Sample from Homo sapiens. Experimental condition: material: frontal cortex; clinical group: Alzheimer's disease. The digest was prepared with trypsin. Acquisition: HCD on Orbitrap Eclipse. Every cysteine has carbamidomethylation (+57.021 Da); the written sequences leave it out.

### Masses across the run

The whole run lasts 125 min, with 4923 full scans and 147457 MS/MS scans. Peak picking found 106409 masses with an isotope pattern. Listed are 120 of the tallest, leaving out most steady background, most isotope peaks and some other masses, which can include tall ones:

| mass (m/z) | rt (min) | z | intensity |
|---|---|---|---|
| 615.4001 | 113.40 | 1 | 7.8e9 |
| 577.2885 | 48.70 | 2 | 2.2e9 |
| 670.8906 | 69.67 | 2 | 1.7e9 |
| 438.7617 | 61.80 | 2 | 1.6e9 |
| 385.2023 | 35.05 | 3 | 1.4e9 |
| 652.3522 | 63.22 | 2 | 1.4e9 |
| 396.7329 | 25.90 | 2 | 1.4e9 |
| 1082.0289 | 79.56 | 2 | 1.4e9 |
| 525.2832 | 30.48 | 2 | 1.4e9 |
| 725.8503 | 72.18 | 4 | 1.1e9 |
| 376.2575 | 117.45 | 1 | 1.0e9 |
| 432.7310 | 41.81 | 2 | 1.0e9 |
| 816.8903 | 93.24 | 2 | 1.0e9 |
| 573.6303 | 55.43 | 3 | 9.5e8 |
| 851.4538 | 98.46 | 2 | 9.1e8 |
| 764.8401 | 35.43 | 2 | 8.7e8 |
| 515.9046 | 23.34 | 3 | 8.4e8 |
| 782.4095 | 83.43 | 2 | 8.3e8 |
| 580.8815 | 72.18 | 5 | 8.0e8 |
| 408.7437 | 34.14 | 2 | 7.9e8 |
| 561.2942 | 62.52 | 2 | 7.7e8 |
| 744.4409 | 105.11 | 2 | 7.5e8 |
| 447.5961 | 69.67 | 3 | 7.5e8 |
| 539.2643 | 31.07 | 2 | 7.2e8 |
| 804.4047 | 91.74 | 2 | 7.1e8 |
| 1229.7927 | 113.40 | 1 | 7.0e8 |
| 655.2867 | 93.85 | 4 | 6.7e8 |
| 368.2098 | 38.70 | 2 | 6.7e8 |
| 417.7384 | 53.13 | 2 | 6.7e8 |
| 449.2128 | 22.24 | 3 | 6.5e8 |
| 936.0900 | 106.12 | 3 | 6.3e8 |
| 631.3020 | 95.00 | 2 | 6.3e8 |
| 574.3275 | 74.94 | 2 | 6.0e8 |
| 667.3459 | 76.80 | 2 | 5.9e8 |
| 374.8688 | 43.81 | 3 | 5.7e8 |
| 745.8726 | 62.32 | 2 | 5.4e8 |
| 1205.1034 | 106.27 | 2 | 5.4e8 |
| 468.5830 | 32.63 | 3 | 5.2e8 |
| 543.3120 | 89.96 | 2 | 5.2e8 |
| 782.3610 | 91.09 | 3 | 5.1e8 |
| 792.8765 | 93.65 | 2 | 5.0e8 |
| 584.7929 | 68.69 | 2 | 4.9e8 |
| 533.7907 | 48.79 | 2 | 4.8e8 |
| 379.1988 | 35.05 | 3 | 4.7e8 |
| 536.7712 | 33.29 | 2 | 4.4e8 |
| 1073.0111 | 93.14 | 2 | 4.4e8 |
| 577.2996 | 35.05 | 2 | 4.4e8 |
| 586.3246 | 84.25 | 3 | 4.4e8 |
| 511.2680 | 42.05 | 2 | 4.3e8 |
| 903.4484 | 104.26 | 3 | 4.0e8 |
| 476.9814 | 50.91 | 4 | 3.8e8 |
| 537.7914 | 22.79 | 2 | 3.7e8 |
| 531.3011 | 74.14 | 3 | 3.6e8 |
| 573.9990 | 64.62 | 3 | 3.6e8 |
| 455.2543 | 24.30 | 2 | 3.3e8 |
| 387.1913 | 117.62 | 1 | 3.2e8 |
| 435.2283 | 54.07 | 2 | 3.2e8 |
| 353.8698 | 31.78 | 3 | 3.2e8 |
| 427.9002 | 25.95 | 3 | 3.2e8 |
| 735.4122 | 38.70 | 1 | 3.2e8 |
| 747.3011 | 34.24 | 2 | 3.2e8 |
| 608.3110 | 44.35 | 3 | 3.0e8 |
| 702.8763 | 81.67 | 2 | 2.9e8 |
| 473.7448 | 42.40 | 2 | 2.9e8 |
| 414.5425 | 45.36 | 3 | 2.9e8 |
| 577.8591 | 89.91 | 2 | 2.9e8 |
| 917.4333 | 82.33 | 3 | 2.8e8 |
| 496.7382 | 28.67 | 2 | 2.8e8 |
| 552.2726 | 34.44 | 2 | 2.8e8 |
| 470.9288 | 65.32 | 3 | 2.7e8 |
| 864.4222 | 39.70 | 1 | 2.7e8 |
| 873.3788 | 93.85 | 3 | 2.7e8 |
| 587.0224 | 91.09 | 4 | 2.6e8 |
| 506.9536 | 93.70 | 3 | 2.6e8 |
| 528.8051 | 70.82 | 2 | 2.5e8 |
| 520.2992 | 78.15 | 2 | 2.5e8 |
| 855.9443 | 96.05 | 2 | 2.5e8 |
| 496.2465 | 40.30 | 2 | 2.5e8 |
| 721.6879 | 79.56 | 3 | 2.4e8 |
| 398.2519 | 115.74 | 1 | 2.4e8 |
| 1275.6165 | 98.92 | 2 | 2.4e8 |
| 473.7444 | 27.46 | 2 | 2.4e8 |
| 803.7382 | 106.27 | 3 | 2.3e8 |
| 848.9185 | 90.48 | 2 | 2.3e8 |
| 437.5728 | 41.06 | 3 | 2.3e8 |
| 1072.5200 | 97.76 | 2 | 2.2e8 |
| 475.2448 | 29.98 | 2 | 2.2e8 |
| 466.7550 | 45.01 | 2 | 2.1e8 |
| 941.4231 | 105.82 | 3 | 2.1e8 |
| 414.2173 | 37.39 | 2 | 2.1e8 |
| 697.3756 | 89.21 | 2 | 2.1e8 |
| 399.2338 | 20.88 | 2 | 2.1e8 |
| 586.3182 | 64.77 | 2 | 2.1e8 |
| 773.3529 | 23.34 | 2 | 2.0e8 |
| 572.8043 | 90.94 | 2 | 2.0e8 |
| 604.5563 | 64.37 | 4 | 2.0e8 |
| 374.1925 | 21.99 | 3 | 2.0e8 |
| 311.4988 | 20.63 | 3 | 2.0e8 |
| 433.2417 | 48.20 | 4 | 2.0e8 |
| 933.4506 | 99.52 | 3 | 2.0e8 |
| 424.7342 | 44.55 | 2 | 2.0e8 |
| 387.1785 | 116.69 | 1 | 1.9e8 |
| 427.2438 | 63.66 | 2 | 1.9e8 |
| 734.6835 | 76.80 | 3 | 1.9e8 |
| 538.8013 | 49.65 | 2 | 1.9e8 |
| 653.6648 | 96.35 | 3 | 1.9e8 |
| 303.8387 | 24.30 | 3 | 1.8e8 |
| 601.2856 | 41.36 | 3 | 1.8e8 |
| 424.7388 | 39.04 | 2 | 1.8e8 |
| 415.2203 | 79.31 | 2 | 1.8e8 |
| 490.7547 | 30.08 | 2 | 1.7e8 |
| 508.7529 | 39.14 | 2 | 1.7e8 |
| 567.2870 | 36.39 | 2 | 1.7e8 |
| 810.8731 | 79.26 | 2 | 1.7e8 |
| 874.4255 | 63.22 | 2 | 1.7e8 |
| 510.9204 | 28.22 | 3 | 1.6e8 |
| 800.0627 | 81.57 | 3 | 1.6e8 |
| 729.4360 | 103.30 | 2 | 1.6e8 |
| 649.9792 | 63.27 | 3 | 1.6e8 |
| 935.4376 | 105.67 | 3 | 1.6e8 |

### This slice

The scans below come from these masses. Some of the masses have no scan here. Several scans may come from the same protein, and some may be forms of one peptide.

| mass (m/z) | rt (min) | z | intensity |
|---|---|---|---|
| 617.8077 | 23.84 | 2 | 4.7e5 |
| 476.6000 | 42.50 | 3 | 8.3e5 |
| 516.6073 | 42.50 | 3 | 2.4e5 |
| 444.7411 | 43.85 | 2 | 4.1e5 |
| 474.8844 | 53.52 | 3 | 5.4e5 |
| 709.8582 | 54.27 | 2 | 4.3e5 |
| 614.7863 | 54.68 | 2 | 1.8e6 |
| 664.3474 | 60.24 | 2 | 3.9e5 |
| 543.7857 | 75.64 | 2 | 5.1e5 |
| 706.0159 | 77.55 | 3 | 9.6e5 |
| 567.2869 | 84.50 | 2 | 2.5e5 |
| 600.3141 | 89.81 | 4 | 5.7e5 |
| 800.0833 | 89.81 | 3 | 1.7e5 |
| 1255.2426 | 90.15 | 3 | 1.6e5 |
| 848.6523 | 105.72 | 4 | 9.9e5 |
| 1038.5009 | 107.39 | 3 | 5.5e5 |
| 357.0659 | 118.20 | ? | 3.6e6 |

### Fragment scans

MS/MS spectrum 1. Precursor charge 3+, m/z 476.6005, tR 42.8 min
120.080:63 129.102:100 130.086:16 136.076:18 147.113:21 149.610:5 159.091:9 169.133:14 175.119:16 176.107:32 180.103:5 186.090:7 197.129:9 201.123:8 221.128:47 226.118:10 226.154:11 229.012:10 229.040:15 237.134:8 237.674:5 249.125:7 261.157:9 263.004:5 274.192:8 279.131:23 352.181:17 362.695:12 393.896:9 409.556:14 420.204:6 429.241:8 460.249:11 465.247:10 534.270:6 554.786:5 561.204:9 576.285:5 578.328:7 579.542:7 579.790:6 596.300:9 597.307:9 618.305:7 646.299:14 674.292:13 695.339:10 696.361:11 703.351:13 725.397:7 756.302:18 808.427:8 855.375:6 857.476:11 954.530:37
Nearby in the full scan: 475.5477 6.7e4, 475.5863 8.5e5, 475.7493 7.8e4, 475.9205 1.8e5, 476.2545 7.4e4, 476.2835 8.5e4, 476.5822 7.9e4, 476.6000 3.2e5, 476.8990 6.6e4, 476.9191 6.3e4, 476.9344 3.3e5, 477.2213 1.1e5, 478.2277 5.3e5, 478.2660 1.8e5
Annotation: none made
Peptide: unknown

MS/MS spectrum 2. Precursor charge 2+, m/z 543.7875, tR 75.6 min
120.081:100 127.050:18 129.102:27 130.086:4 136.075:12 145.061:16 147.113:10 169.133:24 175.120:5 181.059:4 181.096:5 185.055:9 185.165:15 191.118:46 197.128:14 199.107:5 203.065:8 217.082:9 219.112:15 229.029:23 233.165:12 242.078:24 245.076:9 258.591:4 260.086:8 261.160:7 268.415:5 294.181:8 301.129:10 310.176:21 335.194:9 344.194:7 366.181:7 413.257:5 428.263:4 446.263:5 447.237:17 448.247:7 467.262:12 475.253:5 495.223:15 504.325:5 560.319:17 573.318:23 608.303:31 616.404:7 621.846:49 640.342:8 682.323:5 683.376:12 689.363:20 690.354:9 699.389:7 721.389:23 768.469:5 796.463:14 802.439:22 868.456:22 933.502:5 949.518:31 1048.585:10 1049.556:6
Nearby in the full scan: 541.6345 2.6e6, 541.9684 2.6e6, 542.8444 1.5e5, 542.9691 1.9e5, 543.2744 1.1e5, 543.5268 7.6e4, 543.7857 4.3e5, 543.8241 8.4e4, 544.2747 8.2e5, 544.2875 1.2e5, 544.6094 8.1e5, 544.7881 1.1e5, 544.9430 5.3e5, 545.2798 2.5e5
Annotation: {"147.113": "y1", "335.194": "y3", "495.223": "y4", "608.303": "y5", "721.389": "y6", "868.456": "y7", "219.112": "b2", "366.181": "b3", "129.102": "y1-H2O", "130.086": "y1-NH3", "191.118": "a2", "120.081": "Imm-F"}
Peptide: AFFIICTSK
P(correct): 99%
From: Rho guanine nucleotide exchange factor 11 (ARHGEF11, O15085)
Likely co-fragmented peptide: GSDEPPVFLEIHYK (3+), giving b2 145.061, b3 260.086, y2 310.176, y3 447.237, y4 560.319, y5 689.363, y6 802.439, y7 949.518, y8 1048.585

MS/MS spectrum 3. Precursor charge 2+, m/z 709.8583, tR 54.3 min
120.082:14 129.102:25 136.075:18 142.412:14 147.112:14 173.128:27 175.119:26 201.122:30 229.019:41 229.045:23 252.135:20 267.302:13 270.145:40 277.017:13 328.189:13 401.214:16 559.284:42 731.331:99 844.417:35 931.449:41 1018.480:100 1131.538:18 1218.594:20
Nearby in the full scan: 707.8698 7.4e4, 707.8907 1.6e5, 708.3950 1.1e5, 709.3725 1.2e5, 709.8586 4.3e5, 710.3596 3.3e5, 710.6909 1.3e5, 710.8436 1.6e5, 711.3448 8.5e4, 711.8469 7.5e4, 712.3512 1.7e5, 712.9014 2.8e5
Annotation: {"175.119": "y1", "401.214": "y3", "559.284": "y5", "731.331": "y7", "844.417": "y8", "931.449": "y9", "1018.480": "y10", "1218.594": "y12", "201.122": "b2", "270.145": "b3-H2O", "173.128": "a2"}
Peptide: LSSLSSLGDSAPER
P(correct): 99%
From: Rho guanine nucleotide exchange factor 11 (ARHGEF11, O15085)

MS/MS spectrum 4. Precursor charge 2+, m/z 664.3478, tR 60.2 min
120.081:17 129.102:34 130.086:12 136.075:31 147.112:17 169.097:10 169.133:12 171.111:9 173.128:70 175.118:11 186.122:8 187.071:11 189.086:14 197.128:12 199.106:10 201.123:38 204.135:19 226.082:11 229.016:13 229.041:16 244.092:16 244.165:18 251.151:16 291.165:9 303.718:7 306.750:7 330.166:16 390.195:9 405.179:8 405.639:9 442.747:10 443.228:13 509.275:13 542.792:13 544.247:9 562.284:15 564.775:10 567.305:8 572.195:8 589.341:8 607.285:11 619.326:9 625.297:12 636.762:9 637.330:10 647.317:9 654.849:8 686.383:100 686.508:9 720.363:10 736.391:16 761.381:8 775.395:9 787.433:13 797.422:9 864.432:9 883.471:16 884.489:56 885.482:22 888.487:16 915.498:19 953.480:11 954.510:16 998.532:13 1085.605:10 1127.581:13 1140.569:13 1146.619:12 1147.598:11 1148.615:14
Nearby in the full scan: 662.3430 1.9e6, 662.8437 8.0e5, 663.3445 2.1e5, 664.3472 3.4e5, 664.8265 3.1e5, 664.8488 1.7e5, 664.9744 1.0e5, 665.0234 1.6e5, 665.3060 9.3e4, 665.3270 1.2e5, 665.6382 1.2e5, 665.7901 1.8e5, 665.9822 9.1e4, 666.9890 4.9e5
Annotation: {"147.112": "y1", "244.165": "y2", "589.341": "y5", "686.383": "y6", "787.433": "y7", "884.489": "y8", "442.747": "y8^2", "998.532": "y9", "1127.581": "y10", "201.123": "b2", "330.166": "b3", "129.102": "y1-H2O", "130.086": "y1-NH3", "173.128": "a2", "443.228": "internal TPPF", "120.081": "Imm-F"}
Peptide: SLENPTPPFTPK
P(correct): 99%
From: Rho guanine nucleotide exchange factor 11 (ARHGEF11, O15085)

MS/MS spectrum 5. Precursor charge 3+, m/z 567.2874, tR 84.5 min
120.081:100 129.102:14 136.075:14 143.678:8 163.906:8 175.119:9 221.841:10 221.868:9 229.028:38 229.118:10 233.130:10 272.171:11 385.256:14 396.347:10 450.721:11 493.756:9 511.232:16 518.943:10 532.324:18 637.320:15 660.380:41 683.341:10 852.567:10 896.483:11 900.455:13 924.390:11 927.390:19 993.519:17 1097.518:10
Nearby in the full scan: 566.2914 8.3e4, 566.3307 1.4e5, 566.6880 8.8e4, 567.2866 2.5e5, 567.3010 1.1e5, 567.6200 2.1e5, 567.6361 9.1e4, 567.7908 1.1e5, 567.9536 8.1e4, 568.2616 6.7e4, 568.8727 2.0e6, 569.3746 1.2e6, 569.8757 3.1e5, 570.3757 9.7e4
Annotation: {"175.119": "y1", "272.171": "y2", "385.256": "y3", "532.324": "y4", "660.380": "y6", "927.390": "b8", "229.118": "internal VE", "120.081": "Imm-F", "136.075": "Imm-Y"}
Peptide: EHPGYVEDLGAFIPR
P(correct): 90%
From: Chromodomain-helicase-DNA-binding protein 9 (CHD9, Q3L8U1)

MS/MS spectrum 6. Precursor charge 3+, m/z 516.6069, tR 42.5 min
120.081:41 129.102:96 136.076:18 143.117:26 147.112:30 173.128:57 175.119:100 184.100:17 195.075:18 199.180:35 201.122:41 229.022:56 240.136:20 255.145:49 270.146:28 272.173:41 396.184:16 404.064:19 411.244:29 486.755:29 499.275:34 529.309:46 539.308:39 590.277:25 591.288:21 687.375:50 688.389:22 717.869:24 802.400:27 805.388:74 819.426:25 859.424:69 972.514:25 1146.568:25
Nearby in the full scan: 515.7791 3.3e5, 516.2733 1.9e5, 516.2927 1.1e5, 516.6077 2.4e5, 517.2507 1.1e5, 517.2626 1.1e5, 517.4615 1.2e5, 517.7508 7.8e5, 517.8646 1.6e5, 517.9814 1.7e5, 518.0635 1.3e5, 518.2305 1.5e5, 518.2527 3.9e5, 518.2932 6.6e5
Annotation: {"147.112": "y1", "529.309": "y4", "687.375": "y6", "802.400": "y7", "859.424": "y8", "972.514": "y9", "486.755": "y9^2", "1146.568": "y11", "201.122": "b2", "688.389": "b7", "129.102": "y1-H2O", "270.146": "b3-H2O", "173.128": "a2"}
Peptide: LSSLSSLGDSAPERK via the M+1 peak
P(correct): 99%
From: Rho guanine nucleotide exchange factor 11 (ARHGEF11, O15085)

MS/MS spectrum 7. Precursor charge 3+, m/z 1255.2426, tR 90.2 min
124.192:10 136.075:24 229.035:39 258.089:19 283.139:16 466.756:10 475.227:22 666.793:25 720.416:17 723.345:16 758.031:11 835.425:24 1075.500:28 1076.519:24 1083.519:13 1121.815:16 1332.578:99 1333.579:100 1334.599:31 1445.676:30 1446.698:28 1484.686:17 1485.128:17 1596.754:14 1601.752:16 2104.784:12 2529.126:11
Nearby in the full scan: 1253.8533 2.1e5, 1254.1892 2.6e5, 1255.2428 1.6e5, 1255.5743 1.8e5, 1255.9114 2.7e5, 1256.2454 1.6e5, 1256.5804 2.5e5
Annotation: {"475.227": "y4", "1075.500": "y10", "1332.578": "y12", "666.793": "y12^2", "1445.676": "y13", "723.345": "y13^2", "1601.752": "y15", "720.416": "b6", "835.425": "b7", "258.089": "internal PC", "1333.579": "y12 13C"}
Peptide: HQVLLEDPEQEGSAEEEELGVLPCPSTSLDGENR
P(correct): 60%
Next best: anything else (prob. 40%)
From: Rho guanine nucleotide exchange factor 11 (ARHGEF11, O15085), if the peptide is right

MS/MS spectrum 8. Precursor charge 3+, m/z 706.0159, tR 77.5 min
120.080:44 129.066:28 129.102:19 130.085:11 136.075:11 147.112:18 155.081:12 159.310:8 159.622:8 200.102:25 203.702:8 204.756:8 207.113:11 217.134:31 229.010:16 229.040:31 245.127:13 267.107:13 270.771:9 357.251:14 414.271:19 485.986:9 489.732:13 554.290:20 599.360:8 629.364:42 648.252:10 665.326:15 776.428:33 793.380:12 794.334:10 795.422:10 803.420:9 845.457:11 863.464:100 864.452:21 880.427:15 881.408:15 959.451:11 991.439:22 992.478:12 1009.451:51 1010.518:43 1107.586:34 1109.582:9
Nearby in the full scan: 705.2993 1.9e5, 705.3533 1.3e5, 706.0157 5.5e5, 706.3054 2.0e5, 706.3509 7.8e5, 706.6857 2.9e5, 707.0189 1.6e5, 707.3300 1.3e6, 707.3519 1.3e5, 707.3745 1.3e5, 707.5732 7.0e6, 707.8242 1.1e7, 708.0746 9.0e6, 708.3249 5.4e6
Annotation: {"147.112": "y1", "357.251": "y3", "414.271": "y4", "629.364": "y6", "776.428": "y7", "863.464": "y8", "1010.518": "y9", "1107.586": "y10", "554.290": "y10^2", "129.066": "b2", "200.102": "b3", "793.380": "b8", "880.427": "b9", "1009.451": "b10", "129.102": "y1-H2O", "130.085": "y1-NH3", "845.457": "y8-H2O", "991.439": "b10-H2O", "155.081": "internal GP", "217.134": "internal PF-CO", "245.127": "internal PF", "267.107": "internal HE", "120.080": "Imm-F"}
Peptide: GAALDVHESEPFSFSQGPLK
P(correct): 99%
From: C-terminal-binding protein 1 (CTBP1, Q13363)

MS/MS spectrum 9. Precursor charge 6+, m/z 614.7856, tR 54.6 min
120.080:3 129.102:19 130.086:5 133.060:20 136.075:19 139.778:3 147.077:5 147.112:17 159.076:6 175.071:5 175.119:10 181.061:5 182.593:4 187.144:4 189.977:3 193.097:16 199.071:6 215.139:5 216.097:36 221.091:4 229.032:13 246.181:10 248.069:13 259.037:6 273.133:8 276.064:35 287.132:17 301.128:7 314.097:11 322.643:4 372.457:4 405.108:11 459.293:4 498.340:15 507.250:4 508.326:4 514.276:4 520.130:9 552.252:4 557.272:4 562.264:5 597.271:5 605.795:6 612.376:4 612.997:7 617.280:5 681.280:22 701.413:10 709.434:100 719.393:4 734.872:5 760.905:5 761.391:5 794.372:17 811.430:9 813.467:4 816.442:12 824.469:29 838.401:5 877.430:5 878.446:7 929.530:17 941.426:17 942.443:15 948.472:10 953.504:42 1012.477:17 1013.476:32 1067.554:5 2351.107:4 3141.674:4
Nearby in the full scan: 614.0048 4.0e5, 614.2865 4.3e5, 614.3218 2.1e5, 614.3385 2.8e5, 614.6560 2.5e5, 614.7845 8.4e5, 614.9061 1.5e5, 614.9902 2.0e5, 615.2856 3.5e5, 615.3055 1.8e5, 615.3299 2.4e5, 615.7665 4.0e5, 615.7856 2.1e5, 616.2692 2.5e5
Annotation: none made
Peptide: unknown
Several fragments fit a peptide of similar m/z: DCEDPNPLIR (2+), giving y1 175.119, b2 276.064, b3 405.108, y4 498.340, b4 520.130, y6 709.434, y8 953.504

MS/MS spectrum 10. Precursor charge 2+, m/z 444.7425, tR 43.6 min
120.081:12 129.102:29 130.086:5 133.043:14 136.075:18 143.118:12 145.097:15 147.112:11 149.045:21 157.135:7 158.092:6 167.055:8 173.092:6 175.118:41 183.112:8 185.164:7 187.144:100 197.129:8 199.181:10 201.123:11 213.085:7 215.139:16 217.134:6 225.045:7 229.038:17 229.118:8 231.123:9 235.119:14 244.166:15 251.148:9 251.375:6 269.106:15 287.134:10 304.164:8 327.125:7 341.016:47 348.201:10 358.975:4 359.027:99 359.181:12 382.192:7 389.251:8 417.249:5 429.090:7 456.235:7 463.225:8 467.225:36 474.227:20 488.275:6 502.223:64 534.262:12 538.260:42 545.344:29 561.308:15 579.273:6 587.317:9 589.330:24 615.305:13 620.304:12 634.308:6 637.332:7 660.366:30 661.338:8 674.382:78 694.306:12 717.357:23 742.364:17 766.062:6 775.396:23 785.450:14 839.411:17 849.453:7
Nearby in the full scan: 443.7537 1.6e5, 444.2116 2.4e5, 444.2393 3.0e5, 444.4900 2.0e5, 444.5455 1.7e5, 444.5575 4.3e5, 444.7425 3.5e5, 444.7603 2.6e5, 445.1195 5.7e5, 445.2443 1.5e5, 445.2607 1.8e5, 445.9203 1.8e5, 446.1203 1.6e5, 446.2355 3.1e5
Annotation: {"175.118": "y1", "304.164": "y2", "417.249": "y3", "488.275": "y4", "589.330": "y5", "660.366": "y6", "775.396": "y7", "229.118": "b2", "158.092": "y1-NH3", "287.134": "y2-NH3", "201.123": "a2"}
Peptide: LDATALER
P(correct): 90%
From: Rho guanine nucleotide exchange factor 11 (ARHGEF11, O15085)

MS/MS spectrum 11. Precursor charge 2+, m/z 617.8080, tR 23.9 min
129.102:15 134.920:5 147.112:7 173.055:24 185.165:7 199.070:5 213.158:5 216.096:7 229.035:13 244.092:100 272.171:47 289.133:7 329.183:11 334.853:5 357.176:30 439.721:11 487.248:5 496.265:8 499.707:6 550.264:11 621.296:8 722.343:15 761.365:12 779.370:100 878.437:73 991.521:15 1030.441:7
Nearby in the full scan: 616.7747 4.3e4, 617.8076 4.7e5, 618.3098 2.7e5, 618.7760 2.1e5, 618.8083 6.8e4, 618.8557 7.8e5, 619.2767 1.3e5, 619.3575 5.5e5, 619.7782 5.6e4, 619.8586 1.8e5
Annotation: {"147.112": "y1", "550.264": "y4", "621.296": "y5", "722.343": "y6", "779.370": "y7", "878.437": "y8", "439.721": "y8^2", "991.521": "y9", "496.265": "y9^2", "173.055": "b2", "244.092": "b3", "357.176": "b4", "129.102": "y1-H2O", "761.365": "y7-H2O", "216.096": "a3", "329.183": "a4", "185.165": "internal LV-CO", "213.158": "internal LV", "289.133": "internal CK"}
Peptide: DGALVGTACKDK
P(correct): 99%
From: Coronin-7 (CORO7, P57737)

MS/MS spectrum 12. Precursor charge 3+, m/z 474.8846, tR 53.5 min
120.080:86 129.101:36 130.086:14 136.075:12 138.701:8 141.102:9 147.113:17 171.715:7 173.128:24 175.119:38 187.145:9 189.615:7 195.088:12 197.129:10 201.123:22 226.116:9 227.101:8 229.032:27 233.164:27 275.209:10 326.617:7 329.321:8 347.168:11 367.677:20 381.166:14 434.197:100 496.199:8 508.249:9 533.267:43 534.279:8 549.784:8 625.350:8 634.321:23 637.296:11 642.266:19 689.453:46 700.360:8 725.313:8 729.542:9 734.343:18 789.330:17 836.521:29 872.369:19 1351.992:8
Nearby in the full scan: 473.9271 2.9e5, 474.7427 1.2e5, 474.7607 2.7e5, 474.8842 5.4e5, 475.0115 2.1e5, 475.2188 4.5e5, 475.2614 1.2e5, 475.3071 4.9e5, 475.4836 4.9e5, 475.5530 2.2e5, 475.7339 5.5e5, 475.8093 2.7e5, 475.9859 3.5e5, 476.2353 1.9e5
Annotation: {"175.119": "y1", "347.168": "y3", "434.197": "y4", "533.267": "y5", "634.321": "y6", "642.266": "b6", "789.330": "b7", "872.369": "b8-H2O", "173.128": "internal TV-CO", "195.088": "internal HG", "201.123": "internal TV", "120.080": "Imm-F"}
Peptide: DQHGFGFTVSGDR
P(correct): 99%
From: Rho guanine nucleotide exchange factor 11 (ARHGEF11, O15085)

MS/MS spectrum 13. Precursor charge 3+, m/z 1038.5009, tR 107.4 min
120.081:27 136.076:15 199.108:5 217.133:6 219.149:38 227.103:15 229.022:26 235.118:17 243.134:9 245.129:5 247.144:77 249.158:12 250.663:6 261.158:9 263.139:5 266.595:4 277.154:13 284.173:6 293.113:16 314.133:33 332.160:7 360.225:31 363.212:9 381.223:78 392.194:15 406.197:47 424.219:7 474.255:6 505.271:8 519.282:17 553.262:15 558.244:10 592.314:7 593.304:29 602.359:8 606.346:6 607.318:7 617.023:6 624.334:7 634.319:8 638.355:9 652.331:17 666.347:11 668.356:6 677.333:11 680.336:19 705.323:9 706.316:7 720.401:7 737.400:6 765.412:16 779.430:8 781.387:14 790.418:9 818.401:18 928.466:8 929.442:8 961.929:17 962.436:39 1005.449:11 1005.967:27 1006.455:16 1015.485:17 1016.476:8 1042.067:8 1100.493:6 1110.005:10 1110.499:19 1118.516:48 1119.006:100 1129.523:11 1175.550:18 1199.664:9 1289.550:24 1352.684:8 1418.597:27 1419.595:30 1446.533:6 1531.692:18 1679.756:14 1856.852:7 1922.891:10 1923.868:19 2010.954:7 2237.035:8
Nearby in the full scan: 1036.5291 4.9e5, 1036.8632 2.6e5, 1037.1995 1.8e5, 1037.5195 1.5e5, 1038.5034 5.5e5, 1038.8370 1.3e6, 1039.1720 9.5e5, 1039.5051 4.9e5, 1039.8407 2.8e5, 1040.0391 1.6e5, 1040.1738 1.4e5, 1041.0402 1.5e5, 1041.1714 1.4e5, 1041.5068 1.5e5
Annotation: {"284.173": "y2", "381.223": "y3", "593.304": "y5", "680.336": "y6", "781.387": "y7", "928.466": "y8", "1015.485": "y9", "1129.523": "y10", "1289.550": "y11", "1418.597": "y12", "1531.692": "y13", "1922.891": "y16", "961.929": "y16^2", "1005.449": "y17^2", "1118.516": "y19^2", "247.144": "b2", "360.225": "b3", "652.331": "b5", "765.412": "b6", "363.212": "y3-H2O", "332.160": "y6-NH3^2", "1110.005": "y19-NH3^2", "505.271": "b4-H2O", "634.319": "b5-H2O", "219.149": "a2", "624.334": "a5", "199.108": "internal PE-CO", "217.133": "internal PF-CO", "227.103": "internal PE", "235.118": "internal PH", "243.134": "internal EL", "245.129": "internal PF", "249.158": "internal LY-CO", "261.158": "internal FL", "277.154": "internal LY", "293.113": "internal YE", "314.133": "internal PES", "392.194": "internal PFF", "406.197": "internal LYE", "519.282": "internal LYEL", "553.262": "internal FLYE", "705.323": "internal PESPFF", "120.081": "Imm-F", "136.076": "Imm-Y", "962.436": "y16^2 13C", "1110.499": "y19-NH3^2 13C", "1419.595": "y12 13C"}
Peptide: VFLYELLPESPFFLECNSFTSPDPHK
P(correct): 99%
From: Coronin-7 (CORO7, P57737)

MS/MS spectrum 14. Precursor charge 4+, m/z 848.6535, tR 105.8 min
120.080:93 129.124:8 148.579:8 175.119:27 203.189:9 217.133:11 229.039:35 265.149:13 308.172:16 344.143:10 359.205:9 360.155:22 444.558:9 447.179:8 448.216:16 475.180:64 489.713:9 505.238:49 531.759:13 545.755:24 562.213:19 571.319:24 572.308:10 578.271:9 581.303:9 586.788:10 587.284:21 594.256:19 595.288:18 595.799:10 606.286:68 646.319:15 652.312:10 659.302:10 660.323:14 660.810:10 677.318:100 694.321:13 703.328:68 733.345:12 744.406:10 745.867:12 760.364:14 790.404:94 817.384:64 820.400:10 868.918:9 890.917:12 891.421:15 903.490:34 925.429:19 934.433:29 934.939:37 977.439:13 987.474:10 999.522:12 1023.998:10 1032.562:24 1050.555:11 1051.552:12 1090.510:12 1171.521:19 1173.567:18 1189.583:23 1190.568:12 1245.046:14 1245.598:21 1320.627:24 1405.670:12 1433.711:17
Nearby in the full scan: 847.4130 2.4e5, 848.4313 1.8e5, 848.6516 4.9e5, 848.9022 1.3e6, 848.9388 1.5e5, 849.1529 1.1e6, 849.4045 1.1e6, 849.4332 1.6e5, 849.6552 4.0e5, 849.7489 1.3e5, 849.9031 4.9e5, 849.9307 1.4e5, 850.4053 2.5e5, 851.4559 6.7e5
Annotation: {"175.119": "y1", "448.216": "y4", "505.238": "y5", "606.286": "y6", "677.318": "y7", "790.404": "y8", "903.490": "y9", "1050.555": "y10", "308.172": "b3", "977.439": "b9", "1090.510": "b10", "545.755": "b10^2", "1189.583": "b11", "595.288": "b11^2", "1405.670": "b13", "703.328": "b13^2", "817.384": "b15^2", "890.917": "b16^2", "934.433": "b17^2", "1171.521": "b21^2", "1245.046": "b22^2", "659.302": "y7-H2O", "1032.562": "y10-H2O", "694.321": "b13-H2O^2", "925.429": "b17-H2O^2", "344.143": "internal DLD", "360.155": "internal PFD", "475.180": "internal PFDD", "120.080": "Imm-F", "891.421": "b16^2 13C", "934.939": "b17^2 13C", "1051.552": "y10 13C"}
Peptide: VAHLGCHSDLVTDLDFSPFDDFLLATGSADR
P(correct): 99%
From: Coronin-7 (CORO7, P57737)

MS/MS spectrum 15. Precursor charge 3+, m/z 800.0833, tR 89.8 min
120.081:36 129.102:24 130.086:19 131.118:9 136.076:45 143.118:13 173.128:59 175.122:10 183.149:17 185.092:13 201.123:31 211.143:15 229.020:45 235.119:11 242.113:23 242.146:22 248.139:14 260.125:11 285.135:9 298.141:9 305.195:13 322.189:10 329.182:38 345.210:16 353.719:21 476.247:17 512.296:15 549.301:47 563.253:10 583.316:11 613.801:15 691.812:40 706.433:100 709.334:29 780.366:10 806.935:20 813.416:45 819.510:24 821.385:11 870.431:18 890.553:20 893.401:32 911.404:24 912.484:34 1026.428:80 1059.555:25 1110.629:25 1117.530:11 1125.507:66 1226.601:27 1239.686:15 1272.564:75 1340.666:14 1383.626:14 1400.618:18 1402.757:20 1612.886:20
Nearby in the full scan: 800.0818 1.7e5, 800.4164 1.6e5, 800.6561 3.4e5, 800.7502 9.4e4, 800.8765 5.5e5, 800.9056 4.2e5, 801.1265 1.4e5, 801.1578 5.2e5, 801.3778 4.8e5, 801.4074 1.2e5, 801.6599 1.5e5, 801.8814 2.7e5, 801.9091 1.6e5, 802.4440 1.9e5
Annotation: {"175.122": "y1", "512.296": "y4", "813.416": "y7", "912.484": "y8", "1059.555": "y9", "870.431": "b7", "1226.601": "b10", "613.801": "b10^2", "248.139": "y4-NH3^2", "120.081": "Imm-F"}
Peptide: EIDRQEVINELFVTEASHLR
P(correct): 90%
From: Rho guanine nucleotide exchange factor 11 (ARHGEF11, O15085)
Likely co-fragmented peptide: TTGIVM(ox)DSGDGVTHTVPIYEGYALPHAILR (4+), giving b3 260.125, y6 706.433, y8 890.553, y11 1239.686, y14 1612.886

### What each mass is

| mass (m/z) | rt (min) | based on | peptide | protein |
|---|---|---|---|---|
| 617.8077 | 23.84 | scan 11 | DGALVGTACKDK | CORO7 |
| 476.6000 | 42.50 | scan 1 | unknown | - |
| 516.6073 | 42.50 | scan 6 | LSSLSSLGDSAPERK via the M+1 peak | ARHGEF11 |
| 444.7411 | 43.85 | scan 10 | LDATALER | ARHGEF11 |
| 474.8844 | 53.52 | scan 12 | DQHGFGFTVSGDR | ARHGEF11 |
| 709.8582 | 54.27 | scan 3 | LSSLSSLGDSAPER | ARHGEF11 |
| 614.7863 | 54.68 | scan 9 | unknown | - |
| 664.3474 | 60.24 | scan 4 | SLENPTPPFTPK | ARHGEF11 |
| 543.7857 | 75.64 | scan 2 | AFFIICTSK | ARHGEF11 |
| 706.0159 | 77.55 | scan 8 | GAALDVHESEPFSFSQGPLK | CTBP1 |
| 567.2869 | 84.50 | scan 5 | EHPGYVEDLGAFIPR | CHD9 |
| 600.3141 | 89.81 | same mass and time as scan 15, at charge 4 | EIDRQEVINELFVTEASHLR | ARHGEF11 |
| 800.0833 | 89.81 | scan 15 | EIDRQEVINELFVTEASHLR | ARHGEF11 |
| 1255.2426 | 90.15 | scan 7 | HQVLLEDPEQEGSAEEEELGVLPCPSTSLDGENR (uncertain) | ARHGEF11, if the peptide is right |
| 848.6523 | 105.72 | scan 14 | VAHLGCHSDLVTDLDFSPFDDFLLATGSADR | CORO7 |
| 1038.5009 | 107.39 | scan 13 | VFLYELLPESPFFLECNSFTSPDPHK | CORO7 |
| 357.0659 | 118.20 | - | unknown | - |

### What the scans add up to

- Scans 2, 3, 4, 6, 10, 12 and 15: 7 peptides of Rho guanine nucleotide exchange factor 11 (ARHGEF11, O15085). These scans cover residues 12-26, 53-65, 663-674, 732-751, 940-947 and 1042-1050 of its 1522 residues. Scan 7 may belong here too.
- Scans 11, 13 and 14: 3 peptides of Coronin-7 (CORO7, P57737). These scans cover residues 70-100, 179-190 and 755-780 of its 925 residues.